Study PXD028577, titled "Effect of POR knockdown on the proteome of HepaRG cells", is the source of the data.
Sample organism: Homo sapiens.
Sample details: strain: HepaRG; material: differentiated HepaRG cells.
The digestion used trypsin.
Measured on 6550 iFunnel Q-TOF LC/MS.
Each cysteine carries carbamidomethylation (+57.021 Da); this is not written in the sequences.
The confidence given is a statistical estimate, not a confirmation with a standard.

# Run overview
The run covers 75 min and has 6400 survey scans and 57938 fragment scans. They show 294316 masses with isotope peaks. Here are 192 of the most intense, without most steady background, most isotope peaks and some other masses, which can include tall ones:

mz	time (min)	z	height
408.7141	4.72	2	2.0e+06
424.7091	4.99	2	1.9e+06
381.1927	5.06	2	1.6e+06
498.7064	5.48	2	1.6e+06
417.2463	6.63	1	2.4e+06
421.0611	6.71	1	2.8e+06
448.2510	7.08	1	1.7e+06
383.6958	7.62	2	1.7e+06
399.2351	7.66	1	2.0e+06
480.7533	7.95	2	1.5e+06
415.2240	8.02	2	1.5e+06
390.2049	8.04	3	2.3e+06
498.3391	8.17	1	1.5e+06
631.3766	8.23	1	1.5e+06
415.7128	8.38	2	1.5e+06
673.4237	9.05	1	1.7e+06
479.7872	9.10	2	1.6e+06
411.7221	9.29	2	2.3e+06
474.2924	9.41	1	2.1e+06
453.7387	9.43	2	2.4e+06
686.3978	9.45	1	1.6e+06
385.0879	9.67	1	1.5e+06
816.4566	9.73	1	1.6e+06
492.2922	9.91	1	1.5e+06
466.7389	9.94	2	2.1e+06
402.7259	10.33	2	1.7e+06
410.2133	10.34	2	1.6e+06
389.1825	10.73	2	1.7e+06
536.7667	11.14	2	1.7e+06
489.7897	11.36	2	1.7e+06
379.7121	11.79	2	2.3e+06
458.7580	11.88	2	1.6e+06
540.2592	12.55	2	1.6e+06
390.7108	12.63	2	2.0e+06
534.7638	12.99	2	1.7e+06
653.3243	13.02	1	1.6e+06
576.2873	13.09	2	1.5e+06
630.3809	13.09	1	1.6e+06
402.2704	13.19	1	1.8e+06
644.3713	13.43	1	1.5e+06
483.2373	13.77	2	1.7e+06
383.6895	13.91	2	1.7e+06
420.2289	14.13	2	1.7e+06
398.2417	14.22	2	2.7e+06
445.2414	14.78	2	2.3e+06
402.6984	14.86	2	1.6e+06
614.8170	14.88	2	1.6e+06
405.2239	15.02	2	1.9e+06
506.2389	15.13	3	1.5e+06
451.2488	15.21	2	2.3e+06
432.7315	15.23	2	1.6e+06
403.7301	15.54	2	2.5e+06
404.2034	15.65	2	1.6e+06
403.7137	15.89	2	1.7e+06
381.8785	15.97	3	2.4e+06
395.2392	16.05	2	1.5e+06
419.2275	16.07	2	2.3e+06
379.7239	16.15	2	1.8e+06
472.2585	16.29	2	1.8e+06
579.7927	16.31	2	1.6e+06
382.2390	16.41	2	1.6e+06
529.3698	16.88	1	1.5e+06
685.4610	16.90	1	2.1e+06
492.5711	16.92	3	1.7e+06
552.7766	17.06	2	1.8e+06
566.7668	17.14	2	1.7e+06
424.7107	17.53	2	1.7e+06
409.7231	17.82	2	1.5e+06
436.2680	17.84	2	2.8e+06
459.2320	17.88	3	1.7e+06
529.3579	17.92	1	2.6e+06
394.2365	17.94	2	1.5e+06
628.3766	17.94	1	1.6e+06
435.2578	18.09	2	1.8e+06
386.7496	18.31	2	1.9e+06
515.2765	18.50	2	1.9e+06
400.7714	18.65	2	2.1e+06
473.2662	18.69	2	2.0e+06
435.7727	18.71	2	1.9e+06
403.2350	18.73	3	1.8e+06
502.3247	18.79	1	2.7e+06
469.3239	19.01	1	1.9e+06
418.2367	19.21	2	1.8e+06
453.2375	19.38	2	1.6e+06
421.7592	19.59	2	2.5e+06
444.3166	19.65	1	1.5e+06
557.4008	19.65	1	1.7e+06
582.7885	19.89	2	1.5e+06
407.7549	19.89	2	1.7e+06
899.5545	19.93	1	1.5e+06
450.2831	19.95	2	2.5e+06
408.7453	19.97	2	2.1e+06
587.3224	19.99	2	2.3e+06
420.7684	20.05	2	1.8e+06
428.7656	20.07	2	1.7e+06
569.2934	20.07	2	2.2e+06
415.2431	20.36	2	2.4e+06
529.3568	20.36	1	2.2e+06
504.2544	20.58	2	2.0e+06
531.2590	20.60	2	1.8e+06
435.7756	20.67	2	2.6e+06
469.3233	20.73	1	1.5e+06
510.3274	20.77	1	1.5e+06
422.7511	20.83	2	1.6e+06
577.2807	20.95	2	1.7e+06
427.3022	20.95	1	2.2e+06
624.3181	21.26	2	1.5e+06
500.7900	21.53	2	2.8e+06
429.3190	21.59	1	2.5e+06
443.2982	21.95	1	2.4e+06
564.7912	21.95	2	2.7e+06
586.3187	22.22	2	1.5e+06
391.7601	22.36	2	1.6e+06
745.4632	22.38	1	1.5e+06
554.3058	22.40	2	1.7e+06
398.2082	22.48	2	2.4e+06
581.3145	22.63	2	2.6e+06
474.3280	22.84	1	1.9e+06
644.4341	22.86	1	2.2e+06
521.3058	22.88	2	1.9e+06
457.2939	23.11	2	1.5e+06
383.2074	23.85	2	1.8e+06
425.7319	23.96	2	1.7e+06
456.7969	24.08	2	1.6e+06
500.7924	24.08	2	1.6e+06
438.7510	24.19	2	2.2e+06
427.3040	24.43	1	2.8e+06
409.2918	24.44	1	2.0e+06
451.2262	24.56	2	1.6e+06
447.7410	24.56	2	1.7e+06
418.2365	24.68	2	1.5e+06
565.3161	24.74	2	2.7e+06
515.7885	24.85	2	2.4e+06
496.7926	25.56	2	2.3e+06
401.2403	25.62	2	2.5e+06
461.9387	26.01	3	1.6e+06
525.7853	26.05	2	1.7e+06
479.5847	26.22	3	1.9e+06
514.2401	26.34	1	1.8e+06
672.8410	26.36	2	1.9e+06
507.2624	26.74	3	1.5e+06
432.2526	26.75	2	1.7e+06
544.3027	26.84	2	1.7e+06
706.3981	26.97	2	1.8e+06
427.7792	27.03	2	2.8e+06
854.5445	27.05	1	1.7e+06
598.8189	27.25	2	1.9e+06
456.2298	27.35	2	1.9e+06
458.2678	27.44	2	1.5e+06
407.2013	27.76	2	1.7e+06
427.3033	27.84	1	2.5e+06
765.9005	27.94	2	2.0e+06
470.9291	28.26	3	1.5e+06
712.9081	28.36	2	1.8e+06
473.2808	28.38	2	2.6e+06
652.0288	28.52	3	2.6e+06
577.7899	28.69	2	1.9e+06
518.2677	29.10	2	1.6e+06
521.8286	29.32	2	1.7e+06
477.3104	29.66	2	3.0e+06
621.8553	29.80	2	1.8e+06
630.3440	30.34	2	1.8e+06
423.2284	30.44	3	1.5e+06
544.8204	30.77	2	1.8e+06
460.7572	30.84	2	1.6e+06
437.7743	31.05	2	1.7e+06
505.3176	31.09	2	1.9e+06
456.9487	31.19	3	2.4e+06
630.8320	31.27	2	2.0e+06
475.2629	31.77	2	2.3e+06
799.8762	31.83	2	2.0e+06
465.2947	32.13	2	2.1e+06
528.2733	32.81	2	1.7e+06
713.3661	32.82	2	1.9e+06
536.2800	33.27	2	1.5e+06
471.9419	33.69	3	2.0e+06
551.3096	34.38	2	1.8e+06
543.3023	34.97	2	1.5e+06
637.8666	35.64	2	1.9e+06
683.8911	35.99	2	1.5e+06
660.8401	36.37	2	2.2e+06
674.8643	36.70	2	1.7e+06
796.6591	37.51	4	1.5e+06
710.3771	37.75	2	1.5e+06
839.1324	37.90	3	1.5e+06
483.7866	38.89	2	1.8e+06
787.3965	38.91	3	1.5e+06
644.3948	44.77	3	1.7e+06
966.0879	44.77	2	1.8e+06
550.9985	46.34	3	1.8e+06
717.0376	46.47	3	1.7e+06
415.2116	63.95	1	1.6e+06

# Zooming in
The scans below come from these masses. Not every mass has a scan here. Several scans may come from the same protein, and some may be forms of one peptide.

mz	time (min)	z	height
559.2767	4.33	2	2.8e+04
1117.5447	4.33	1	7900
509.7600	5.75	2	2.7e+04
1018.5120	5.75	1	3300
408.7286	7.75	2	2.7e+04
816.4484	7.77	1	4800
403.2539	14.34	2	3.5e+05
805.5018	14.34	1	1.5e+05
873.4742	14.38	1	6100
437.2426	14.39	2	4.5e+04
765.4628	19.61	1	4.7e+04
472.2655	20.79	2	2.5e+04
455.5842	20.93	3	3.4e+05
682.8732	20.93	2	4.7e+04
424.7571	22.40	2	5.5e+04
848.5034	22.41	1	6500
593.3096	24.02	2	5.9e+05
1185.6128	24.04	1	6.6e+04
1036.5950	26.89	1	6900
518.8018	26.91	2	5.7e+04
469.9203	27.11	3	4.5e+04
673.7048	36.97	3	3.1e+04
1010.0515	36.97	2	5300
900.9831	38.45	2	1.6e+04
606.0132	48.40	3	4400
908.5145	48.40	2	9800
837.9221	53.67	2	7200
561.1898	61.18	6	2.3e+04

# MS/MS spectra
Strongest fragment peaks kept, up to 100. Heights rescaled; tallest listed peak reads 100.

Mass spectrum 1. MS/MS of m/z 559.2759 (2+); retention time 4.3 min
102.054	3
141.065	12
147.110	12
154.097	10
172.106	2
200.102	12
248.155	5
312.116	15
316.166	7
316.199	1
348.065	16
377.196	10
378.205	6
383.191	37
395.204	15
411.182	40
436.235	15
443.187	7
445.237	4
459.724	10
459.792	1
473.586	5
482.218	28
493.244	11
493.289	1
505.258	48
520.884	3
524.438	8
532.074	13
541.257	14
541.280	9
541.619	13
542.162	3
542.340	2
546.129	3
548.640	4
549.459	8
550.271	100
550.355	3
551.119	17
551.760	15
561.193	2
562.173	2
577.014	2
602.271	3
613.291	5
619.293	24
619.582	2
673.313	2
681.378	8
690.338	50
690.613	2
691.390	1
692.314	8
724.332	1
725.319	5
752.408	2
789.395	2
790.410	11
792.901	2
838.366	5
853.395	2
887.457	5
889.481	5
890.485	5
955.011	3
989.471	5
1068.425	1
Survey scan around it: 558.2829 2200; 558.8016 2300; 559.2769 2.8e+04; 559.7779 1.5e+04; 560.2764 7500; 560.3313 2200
Annotated peaks: 102.05 immonium E; 147.11 y1; 172.11 a2; 200.10 b2; 248.16 y2; 312.12 b3-NH3; 377.20 y3; 395.20 y7++; 411.18 b4-NH3; 459.72 y8++; 482.22 b5-NH3; 505.26 y4; 550.27 prec-H2O++; 602.27 y5-NH3; 613.29 b6; 619.29 y5; 673.31 y6-NH3; 690.34 y6; 724.33 b7-NH3; 789.40 y7; 989.47 y9
Best hit: QAEVANQETK [99%]
Protein: Non-histone chromosomal protein HMG-14 (HMGN1, P05114)

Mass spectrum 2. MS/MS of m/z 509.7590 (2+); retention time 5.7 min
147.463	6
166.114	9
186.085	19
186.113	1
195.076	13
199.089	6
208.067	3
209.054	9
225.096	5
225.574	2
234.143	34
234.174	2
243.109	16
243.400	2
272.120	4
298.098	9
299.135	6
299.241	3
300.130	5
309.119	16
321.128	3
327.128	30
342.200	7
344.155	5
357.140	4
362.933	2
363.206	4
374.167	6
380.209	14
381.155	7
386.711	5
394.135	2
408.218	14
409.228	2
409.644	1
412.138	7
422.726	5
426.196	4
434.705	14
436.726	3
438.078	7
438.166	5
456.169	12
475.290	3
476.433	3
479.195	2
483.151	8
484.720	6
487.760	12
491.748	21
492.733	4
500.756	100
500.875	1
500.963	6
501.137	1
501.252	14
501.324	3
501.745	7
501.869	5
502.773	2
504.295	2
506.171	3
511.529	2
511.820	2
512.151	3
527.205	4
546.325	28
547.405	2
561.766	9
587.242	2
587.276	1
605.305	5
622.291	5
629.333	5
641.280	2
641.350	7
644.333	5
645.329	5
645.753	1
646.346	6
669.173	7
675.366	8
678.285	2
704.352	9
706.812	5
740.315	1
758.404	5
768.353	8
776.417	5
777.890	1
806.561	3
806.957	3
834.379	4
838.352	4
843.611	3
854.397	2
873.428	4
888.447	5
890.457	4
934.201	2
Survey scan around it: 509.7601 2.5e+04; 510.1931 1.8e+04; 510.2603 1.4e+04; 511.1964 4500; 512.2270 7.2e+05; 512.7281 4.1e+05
Annotated peaks: 225.10 b2-H2O; 234.14 y2; 243.11 b2; 327.13 b3-NH3; 344.16 b3; 436.73 y8-H2O++; 456.17 b4-NH3; 475.29 y4; 500.76 prec-H2O++; 501.25 prec-NH3++; 527.21 b5-NH3; 546.33 y5; 675.37 y6; 758.40 y7-H2O; 768.35 b7-NH3; 776.42 y7; 854.40 b8-H2O; 873.43 y8-NH3; 890.46 y8
Best hit: QNTEALQSK [99%]
Protein: 2,4-dienoyl-CoA reductase [(3E)-enoyl-CoA-producing], mitochondrial (DECR1, Q16698)

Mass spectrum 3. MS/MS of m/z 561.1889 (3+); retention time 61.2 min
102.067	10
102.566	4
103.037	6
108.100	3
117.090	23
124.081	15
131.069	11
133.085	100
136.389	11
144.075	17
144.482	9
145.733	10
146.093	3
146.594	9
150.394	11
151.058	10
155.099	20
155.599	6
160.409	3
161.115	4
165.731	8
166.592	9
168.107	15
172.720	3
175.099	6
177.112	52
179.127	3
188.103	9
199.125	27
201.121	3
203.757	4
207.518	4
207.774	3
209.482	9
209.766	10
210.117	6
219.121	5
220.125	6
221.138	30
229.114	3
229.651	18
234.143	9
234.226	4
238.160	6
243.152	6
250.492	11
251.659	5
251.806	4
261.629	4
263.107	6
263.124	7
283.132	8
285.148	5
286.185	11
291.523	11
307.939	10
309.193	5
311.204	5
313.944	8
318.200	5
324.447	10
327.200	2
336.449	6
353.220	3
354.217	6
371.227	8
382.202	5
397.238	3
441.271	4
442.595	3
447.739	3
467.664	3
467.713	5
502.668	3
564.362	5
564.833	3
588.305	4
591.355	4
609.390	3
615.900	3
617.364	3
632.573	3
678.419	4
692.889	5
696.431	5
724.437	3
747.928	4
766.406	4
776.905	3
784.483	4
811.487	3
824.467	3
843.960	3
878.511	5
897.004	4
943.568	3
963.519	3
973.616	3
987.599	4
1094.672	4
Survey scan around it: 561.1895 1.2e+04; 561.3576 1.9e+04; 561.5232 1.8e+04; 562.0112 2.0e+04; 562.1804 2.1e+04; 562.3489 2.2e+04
Annotated peaks: none made
Best hit: unidentified

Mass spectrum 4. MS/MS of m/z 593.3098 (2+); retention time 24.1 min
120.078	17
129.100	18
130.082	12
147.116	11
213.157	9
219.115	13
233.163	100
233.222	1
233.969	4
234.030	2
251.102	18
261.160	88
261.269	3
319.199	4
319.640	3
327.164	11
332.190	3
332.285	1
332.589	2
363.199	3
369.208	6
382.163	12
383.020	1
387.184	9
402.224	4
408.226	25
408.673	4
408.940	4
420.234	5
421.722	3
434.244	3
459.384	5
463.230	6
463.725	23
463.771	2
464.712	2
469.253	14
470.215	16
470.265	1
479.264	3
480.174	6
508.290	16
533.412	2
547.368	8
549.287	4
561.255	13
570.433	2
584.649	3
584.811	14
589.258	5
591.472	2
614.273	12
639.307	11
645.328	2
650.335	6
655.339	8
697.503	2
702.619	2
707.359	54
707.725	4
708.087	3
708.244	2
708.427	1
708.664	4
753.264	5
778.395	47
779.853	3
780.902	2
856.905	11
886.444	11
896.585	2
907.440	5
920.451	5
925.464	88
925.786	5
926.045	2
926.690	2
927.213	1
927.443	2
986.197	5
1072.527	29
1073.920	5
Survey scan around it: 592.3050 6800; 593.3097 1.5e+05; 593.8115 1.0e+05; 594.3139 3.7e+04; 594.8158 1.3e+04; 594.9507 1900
Annotated peaks: 120.08 immonium F; 147.12 y1; 219.12 int FA; 233.16 a2; 261.16 b2; 319.20 y3; 408.23 b3; 463.23 y9++; 479.26 b4; 549.29 y5; 650.34 y6; 707.36 y7; 778.40 y8; 907.44 y9-H2O; 920.45 b9-H2O; 925.46 y9; 1072.53 y10
Best hit: IFFAGTETATK [99%]
Protein: Amine oxidase [flavin-containing] A (MAOA, P21397)

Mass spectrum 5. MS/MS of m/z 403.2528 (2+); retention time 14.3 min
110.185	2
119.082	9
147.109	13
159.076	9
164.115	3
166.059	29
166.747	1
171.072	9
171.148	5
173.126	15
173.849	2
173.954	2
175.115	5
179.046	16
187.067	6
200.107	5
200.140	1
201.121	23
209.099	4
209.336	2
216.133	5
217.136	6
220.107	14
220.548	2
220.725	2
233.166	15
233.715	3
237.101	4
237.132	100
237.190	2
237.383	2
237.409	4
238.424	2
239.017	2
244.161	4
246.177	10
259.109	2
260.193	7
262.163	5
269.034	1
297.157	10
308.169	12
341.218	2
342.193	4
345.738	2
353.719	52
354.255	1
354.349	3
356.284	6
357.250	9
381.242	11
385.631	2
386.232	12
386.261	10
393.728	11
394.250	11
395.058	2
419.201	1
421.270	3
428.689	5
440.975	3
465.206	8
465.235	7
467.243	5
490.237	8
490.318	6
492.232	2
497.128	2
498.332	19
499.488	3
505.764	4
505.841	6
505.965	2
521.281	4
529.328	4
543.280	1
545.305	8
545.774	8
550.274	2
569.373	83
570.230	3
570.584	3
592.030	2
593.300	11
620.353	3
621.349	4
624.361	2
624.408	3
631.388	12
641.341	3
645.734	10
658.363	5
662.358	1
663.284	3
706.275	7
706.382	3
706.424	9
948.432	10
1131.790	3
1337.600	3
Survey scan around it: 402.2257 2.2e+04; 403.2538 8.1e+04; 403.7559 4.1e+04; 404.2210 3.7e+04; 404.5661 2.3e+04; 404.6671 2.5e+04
Annotated peaks: 175.12 y1; 237.13 b2; 308.17 b3; 353.72 y6++; 394.25 prec-H2O++; 498.33 y4; 569.37 y5; 631.39 b6; 706.42 y6
Best hit: VHAIPLR [90%]
Protein: Guanine nucleotide-binding protein G(I)/G(S)/G(T) subunit beta-2 (GNB2, P62879) (or a close relative)

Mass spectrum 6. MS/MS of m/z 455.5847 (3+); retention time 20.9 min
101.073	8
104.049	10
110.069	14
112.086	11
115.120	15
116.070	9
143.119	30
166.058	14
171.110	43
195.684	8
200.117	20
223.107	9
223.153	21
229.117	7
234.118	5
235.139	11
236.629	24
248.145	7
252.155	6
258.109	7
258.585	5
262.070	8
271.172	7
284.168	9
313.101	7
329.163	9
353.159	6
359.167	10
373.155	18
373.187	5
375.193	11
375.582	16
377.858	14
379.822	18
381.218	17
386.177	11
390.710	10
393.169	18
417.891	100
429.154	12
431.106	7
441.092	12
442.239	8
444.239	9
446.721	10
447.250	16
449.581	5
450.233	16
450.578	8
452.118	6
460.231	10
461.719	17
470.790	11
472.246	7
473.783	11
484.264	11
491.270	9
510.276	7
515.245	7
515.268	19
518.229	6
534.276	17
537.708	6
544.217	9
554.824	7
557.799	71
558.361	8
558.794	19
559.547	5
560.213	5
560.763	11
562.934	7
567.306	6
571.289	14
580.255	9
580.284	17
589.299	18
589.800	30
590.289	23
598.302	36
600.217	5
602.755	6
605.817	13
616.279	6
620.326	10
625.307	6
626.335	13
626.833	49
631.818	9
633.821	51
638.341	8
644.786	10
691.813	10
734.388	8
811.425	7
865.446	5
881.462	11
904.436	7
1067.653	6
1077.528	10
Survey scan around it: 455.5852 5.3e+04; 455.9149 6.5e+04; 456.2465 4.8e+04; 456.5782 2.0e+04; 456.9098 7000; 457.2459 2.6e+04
Annotated peaks: 110.07 immonium H; 112.09 immonium R-NH3; 223.15 a2; 236.63 y4++; 284.17 y5-H2O++; 375.19 y3; 390.71 b6++; 417.89 y10+++; 447.25 b7++; 449.58 prec-H2O+++; 472.25 y4; 484.26 y8++; 557.80 y9++; 626.34 y10++; 811.43 y7
Best hit: IHFRPELPAER [99%]
Protein: Amine oxidase [flavin-containing] A (MAOA, P21397)

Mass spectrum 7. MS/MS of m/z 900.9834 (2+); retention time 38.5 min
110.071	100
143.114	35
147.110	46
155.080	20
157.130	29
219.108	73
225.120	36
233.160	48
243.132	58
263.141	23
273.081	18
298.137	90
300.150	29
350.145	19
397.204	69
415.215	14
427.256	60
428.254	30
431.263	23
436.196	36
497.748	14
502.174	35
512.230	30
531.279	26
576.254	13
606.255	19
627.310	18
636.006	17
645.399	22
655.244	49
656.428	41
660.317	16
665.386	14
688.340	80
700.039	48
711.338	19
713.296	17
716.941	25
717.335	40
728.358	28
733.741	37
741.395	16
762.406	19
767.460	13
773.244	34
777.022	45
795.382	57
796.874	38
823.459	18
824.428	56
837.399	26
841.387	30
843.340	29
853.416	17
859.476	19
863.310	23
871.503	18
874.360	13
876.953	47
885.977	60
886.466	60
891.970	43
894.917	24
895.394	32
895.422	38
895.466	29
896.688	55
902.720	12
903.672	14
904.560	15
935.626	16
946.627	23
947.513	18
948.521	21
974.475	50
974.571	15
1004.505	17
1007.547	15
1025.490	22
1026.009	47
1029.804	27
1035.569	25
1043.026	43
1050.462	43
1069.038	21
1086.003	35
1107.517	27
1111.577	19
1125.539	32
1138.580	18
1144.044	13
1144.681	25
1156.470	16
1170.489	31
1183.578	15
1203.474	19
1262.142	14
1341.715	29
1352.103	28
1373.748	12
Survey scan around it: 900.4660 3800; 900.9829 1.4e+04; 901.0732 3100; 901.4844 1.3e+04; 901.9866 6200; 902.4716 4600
Annotated peaks: none made
Best hit: no peptide assigned

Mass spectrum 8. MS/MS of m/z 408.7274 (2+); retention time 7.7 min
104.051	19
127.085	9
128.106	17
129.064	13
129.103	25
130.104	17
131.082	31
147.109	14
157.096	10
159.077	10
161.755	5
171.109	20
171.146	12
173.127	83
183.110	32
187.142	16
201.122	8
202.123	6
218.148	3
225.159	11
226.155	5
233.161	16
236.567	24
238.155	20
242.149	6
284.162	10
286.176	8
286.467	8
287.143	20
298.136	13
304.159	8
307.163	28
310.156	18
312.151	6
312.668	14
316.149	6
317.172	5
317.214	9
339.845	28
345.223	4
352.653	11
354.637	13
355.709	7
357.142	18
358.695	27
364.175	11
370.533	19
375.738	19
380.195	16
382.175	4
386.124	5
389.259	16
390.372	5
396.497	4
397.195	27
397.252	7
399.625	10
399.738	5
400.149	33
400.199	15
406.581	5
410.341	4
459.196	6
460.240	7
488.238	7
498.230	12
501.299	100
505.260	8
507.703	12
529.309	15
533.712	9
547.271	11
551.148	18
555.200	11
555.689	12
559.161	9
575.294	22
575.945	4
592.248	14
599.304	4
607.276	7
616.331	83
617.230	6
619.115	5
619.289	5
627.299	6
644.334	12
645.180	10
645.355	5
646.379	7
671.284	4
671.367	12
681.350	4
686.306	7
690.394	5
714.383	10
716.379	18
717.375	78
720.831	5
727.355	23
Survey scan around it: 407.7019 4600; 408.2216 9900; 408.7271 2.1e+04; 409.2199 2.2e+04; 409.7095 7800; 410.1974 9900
Annotated peaks: 129.10 y1-H2O; 173.13 a2; 183.11 b2-H2O; 201.12 b2; 218.15 y2; 242.15 y5-H2O++; 298.14 b3-H2O; 316.15 b3; 317.21 y3; 501.30 y5; 599.30 b6; 616.33 y6; 717.38 y7
Best hit: VTDPSVAK [99%]
Protein: Protein O-GlcNAcase (OGA, O60502)

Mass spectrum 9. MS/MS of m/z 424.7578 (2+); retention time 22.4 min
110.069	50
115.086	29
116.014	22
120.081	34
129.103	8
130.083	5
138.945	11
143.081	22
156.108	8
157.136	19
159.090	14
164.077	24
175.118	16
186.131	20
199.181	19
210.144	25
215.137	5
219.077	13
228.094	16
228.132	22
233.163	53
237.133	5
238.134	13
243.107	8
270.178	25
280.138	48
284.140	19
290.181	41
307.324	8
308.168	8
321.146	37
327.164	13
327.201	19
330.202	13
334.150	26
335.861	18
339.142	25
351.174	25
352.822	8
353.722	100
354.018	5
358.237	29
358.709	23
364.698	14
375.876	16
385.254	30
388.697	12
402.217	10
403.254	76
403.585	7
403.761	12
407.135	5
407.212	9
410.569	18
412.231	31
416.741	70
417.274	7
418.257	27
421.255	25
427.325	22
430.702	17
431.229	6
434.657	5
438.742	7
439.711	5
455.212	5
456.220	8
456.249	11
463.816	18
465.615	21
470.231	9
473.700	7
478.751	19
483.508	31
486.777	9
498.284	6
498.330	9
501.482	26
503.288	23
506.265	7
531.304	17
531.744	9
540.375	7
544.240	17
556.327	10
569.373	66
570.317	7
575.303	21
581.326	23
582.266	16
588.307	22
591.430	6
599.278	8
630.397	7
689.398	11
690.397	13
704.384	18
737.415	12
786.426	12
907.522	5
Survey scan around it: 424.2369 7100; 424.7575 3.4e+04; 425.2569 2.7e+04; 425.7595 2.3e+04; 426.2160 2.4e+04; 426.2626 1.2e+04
Compared with scan 5, the neutral mass is about 43.01 Da heavier. Shared peaks include that scan's y1, y4, y5 and y6++. Moved by the same mass: scan 5's b2 to 280.14, b3 to 351.17.
Annotated peaks: 110.07 immonium H; 115.09 a1; 143.08 b1; 175.12 y1; 280.14 b2; 351.17 b3; 353.72 y6++; 385.25 y3; 498.33 y4; 569.37 y5; 689.40 y6-NH3
Best hit: [Carbamyl]-VHAIPLR [85%]
Protein: Guanine nucleotide-binding protein G(I)/G(S)/G(T) subunit beta-2 (GNB2, P62879) (or a close relative)

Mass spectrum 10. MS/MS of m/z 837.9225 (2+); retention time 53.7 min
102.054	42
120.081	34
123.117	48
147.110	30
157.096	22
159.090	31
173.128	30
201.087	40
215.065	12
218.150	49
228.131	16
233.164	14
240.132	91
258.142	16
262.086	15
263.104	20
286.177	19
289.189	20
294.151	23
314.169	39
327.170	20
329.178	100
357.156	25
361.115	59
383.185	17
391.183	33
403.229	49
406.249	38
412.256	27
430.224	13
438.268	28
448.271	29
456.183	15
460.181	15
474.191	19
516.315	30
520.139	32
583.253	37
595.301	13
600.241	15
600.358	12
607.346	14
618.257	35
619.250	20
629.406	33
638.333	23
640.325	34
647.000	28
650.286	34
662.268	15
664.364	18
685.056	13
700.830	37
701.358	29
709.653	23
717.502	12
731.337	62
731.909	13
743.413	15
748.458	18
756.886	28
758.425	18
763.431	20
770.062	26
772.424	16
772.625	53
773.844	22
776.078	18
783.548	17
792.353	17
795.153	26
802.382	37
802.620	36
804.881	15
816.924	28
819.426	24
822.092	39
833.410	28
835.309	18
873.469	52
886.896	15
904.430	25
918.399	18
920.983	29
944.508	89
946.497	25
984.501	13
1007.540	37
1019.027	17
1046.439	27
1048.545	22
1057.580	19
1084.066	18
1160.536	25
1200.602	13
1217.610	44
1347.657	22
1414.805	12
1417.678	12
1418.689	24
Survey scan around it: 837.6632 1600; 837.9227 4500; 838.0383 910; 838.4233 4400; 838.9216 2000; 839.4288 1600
Annotated peaks: 102.05 immonium E; 147.11 y1; 218.15 y2; 240.13 b2-H2O; 258.14 b2; 289.19 y3; 314.17 int IAE; 329.18 b3; 361.12 int AEC; 403.23 y4; 412.26 int LINA; 516.32 y5; 600.24 b5-H2O; 618.26 b5; 629.41 y6; 700.83 y13-NH3++; 731.34 b6; 756.89 y14-H2O++; 802.38 b7; 873.47 y8; 944.51 y9; 1046.44 b9; 1057.58 y10; 1200.60 y11-NH3; 1217.61 y11; 1417.68 y13
Best hit: [Carbamyl]-TIAECLADELINAAK [85%]
Protein: Small ribosomal subunit protein uS7 (RPS5, P46782)

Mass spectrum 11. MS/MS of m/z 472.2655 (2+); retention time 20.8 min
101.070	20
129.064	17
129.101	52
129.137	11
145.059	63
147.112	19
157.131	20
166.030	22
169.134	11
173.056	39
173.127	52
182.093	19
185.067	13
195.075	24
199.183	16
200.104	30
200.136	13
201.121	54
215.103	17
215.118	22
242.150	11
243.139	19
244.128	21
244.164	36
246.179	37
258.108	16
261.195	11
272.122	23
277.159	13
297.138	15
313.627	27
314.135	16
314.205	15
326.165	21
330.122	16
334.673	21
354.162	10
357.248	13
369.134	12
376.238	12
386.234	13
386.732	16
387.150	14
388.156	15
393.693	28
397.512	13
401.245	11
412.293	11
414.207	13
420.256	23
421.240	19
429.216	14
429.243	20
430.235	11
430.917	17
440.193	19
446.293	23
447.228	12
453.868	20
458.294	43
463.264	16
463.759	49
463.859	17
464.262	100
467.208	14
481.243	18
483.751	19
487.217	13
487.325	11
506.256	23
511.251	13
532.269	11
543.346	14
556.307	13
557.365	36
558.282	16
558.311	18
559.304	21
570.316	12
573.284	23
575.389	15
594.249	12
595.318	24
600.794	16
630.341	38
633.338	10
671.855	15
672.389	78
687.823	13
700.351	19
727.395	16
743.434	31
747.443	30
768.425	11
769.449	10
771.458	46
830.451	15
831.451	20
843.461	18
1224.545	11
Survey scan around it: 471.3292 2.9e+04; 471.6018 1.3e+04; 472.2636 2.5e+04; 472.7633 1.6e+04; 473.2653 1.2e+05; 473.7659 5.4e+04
Annotated peaks: 129.10 y1-H2O; 147.11 y1; 244.16 y2; 386.23 b3; 429.24 y4; 463.26 prec-H2O++; 463.76 prec-NH3++; 558.28 y5; 700.35 b6
Best hit: KEKENAPK [50%]; KDARQTPK [5%]

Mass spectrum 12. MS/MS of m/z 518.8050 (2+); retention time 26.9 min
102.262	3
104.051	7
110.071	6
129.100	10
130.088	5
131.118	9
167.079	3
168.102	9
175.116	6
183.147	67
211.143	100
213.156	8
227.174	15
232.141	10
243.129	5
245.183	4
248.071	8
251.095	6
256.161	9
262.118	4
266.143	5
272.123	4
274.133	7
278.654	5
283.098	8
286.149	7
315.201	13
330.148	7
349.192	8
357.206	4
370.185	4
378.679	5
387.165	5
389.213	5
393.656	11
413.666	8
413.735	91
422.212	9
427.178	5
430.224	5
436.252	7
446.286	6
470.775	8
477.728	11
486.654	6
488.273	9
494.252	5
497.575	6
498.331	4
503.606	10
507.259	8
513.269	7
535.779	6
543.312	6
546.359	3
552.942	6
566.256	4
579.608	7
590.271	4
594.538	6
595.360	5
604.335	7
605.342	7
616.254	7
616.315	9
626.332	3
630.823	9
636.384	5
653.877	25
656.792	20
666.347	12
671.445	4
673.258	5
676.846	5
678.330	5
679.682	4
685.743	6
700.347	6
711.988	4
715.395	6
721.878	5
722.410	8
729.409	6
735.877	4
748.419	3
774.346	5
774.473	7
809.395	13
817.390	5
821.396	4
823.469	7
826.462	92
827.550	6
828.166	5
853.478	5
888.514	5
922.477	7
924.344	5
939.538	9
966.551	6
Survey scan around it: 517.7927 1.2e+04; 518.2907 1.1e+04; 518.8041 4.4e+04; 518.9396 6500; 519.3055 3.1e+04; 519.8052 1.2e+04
Annotated peaks: 183.15 a2; 211.14 b2; 315.20 y3; 413.74 y8++; 430.22 y4; 543.31 y5; 722.41 b7; 729.41 y7; 826.46 y8; 939.54 y9
Best hit: PLPSVLDPAK [99%]
Protein: Sulfiredoxin-1 (SRXN1, Q9BYN0)

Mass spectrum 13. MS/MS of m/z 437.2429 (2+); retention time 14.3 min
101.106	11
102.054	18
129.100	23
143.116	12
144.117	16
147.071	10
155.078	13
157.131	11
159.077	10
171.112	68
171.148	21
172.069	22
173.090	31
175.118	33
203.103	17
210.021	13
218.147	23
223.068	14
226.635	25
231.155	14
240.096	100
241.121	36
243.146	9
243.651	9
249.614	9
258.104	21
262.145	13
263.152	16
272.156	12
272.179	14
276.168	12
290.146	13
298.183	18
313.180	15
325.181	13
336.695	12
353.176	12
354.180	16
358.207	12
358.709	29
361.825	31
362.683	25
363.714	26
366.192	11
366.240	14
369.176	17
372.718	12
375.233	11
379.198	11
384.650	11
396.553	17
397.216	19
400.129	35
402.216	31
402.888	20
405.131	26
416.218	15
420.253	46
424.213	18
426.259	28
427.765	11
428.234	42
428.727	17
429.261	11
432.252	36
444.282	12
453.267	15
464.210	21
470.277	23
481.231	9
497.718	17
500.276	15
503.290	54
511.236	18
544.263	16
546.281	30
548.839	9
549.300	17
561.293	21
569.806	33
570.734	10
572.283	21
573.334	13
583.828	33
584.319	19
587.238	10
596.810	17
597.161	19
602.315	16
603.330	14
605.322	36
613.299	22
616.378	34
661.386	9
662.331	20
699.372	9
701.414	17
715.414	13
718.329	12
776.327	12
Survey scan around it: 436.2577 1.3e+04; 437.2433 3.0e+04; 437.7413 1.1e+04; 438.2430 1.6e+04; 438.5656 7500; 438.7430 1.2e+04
Annotated peaks: 102.05 a1; 175.12 y1; 240.10 b2-H2O; 243.15 y5-H2O++; 258.10 b2; 262.15 y2; 353.18 b3-H2O; 358.21 y3-NH3; 363.71 y7-H2O++; 372.72 y7++; 375.23 y3; 424.21 b4-H2O; 428.23 prec-H2O++; 428.73 prec-NH3++; 432.25 y4; 481.23 b5-H2O; 503.29 y5; 616.38 y6; 699.37 b7
Best hit: EQIAGLSR [99%]
Protein: Dystroglycan 1 (DAG1, Q14118)

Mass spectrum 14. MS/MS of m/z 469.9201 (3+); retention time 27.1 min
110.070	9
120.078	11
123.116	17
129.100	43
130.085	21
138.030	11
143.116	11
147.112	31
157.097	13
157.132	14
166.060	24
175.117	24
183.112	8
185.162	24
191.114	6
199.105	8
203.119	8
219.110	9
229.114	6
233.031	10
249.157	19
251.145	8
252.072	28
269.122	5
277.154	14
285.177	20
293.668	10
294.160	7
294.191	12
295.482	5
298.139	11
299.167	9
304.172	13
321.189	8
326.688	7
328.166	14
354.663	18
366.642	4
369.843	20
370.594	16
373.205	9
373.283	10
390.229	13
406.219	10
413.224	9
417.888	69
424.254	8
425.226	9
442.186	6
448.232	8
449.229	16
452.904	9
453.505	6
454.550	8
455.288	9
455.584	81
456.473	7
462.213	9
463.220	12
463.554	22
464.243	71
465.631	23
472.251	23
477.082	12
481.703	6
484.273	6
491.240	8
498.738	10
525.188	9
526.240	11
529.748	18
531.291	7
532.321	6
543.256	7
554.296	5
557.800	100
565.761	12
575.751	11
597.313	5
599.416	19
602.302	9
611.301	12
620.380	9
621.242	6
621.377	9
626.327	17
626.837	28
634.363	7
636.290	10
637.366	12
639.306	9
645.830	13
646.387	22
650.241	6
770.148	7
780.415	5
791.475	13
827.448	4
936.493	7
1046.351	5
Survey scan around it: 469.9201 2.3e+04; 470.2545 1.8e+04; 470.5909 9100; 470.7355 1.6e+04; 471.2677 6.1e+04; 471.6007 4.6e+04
Relative to scan 6, the neutral mass is about 43.01 Da heavier. Shared peaks include that scan's y4, y8++, y9++, y10++ and y10+++.
Annotated peaks: 110.07 immonium H; 120.08 immonium F; 129.10 a1; 157.10 b1; 175.12 y1; 294.16 b2; 298.14 int PAE; 299.17 b4++; 406.22 y7++; 413.22 a3; 417.89 y10+++; 464.24 prec-NH3+++; 472.25 y4; 484.27 y8++; 557.80 y9++; 626.33 y10++; 936.49 b7
Best hit: [Carbamyl]-IHFRPELPAER [85%]
Protein: Amine oxidase [flavin-containing] A (MAOA, P21397)

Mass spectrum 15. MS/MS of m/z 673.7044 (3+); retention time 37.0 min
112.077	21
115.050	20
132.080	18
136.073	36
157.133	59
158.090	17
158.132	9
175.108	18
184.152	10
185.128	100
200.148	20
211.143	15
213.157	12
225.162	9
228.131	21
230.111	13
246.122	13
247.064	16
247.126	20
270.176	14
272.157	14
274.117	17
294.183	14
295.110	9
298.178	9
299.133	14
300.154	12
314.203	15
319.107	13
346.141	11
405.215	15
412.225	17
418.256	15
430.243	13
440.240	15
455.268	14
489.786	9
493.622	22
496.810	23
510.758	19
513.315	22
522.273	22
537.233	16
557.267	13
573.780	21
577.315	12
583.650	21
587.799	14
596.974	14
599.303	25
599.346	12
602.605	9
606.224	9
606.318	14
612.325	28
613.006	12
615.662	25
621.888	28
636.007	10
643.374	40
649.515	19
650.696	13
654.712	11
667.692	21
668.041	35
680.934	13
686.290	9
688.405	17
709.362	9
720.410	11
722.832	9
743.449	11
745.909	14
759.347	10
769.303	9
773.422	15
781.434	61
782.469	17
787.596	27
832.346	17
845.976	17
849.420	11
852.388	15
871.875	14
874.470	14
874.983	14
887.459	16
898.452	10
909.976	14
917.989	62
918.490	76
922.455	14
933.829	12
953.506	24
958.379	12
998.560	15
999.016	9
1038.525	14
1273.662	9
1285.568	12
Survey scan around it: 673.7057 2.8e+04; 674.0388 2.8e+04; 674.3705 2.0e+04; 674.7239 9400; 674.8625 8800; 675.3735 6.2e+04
Annotated peaks: 157.13 a2; 185.13 b2; 272.16 b3; 299.13 int PGSG; 300.15 int ADL; 489.79 y10++; 612.33 y18+++; 636.01 y19+++; 643.37 y7; 667.69 prec-H2O+++; 688.41 y14++; 745.91 y15++; 781.43 y16++; 874.47 y17++; 887.46 b18++; 917.99 y18++; 918.49 y18++ iso1; 953.51 y19++
Best hit: IASWADLVNAHVVPGSGVVK [90%]
Protein: Uridine 5'-monophosphate synthase (UMPS, P11172)

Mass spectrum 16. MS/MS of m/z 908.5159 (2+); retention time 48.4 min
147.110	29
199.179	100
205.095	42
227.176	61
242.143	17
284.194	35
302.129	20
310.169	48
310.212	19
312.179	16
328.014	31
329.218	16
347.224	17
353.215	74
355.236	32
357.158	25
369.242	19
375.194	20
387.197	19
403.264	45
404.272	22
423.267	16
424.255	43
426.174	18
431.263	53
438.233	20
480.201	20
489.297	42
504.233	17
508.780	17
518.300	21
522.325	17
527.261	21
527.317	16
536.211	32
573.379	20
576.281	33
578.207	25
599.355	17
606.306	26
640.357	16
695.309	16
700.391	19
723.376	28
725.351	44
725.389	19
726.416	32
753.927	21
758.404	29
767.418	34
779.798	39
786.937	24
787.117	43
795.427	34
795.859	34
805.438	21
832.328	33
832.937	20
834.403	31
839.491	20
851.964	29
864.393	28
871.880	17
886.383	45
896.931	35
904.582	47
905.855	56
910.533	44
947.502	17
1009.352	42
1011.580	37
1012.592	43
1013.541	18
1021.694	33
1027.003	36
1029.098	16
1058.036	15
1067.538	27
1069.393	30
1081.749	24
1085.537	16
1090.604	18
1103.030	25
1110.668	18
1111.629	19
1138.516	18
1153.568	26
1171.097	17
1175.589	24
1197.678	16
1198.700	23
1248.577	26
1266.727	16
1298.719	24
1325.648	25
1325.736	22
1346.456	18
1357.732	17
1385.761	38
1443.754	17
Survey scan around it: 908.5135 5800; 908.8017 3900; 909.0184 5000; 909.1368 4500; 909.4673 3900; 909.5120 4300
Annotated peaks: 147.11 y1; 199.18 a2; 227.18 b2; 284.19 b3; 310.17 y2; 423.27 y3; 431.26 b4; 518.30 b5; 522.33 y4; 599.36 y11++; 726.42 y6; 758.40 y14-NH3++; 795.43 y15++; 805.44 b8; 839.49 y7; 851.96 y16++; 910.53 y8; 1011.58 y9; 1012.59 y9 iso1; 1090.60 b11; 1110.67 y10; 1197.68 y11; 1298.72 y12; 1385.76 y13
Best hit: IIGFSTSVTALGFVLYK [99%]
Protein: Amine oxidase [flavin-containing] A (MAOA, P21397)

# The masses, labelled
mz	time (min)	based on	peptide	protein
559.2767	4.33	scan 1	QAEVANQETK	HMGN1
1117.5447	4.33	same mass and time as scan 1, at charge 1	QAEVANQETK	HMGN1
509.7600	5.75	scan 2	QNTEALQSK	DECR1
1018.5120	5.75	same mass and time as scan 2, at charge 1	QNTEALQSK	DECR1
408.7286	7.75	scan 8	VTDPSVAK	OGA
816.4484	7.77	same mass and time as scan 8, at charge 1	VTDPSVAK	OGA
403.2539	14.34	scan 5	VHAIPLR	GNB2 (or a close relative)
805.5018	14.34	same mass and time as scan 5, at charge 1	VHAIPLR	GNB2 (or a close relative)
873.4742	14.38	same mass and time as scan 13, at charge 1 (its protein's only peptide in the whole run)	EQIAGLSR	DAG1 (rests on one peptide)
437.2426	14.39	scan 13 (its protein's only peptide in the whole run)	EQIAGLSR	DAG1 (rests on one peptide)
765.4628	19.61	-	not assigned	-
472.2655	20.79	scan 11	KEKENAPK (uncertain)	-
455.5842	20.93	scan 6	IHFRPELPAER	MAOA
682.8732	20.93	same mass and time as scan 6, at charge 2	IHFRPELPAER	MAOA
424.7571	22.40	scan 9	[Carbamyl]-VHAIPLR	GNB2 (or a close relative)
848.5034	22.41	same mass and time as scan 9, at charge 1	[Carbamyl]-VHAIPLR	GNB2 (or a close relative)
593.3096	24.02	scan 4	IFFAGTETATK	MAOA
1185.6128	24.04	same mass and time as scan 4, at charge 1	IFFAGTETATK	MAOA
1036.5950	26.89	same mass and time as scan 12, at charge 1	PLPSVLDPAK	SRXN1
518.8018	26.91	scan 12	PLPSVLDPAK	SRXN1
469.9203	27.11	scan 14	[Carbamyl]-IHFRPELPAER	MAOA
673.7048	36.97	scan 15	IASWADLVNAHVVPGSGVVK	UMPS
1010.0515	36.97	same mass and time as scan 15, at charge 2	IASWADLVNAHVVPGSGVVK	UMPS
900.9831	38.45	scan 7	not assigned	-
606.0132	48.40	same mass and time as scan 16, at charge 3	IIGFSTSVTALGFVLYK	MAOA
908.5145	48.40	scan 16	IIGFSTSVTALGFVLYK	MAOA
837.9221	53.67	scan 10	[Carbamyl]-TIAECLADELINAAK	RPS5
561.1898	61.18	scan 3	not assigned	-

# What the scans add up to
- Scans 4, 6, 14 and 16: 3 peptides of Amine oxidase [flavin-containing] A (MAOA, P21397). These scans cover residues 281-291, 430-440 and 504-520 of its 527 residues.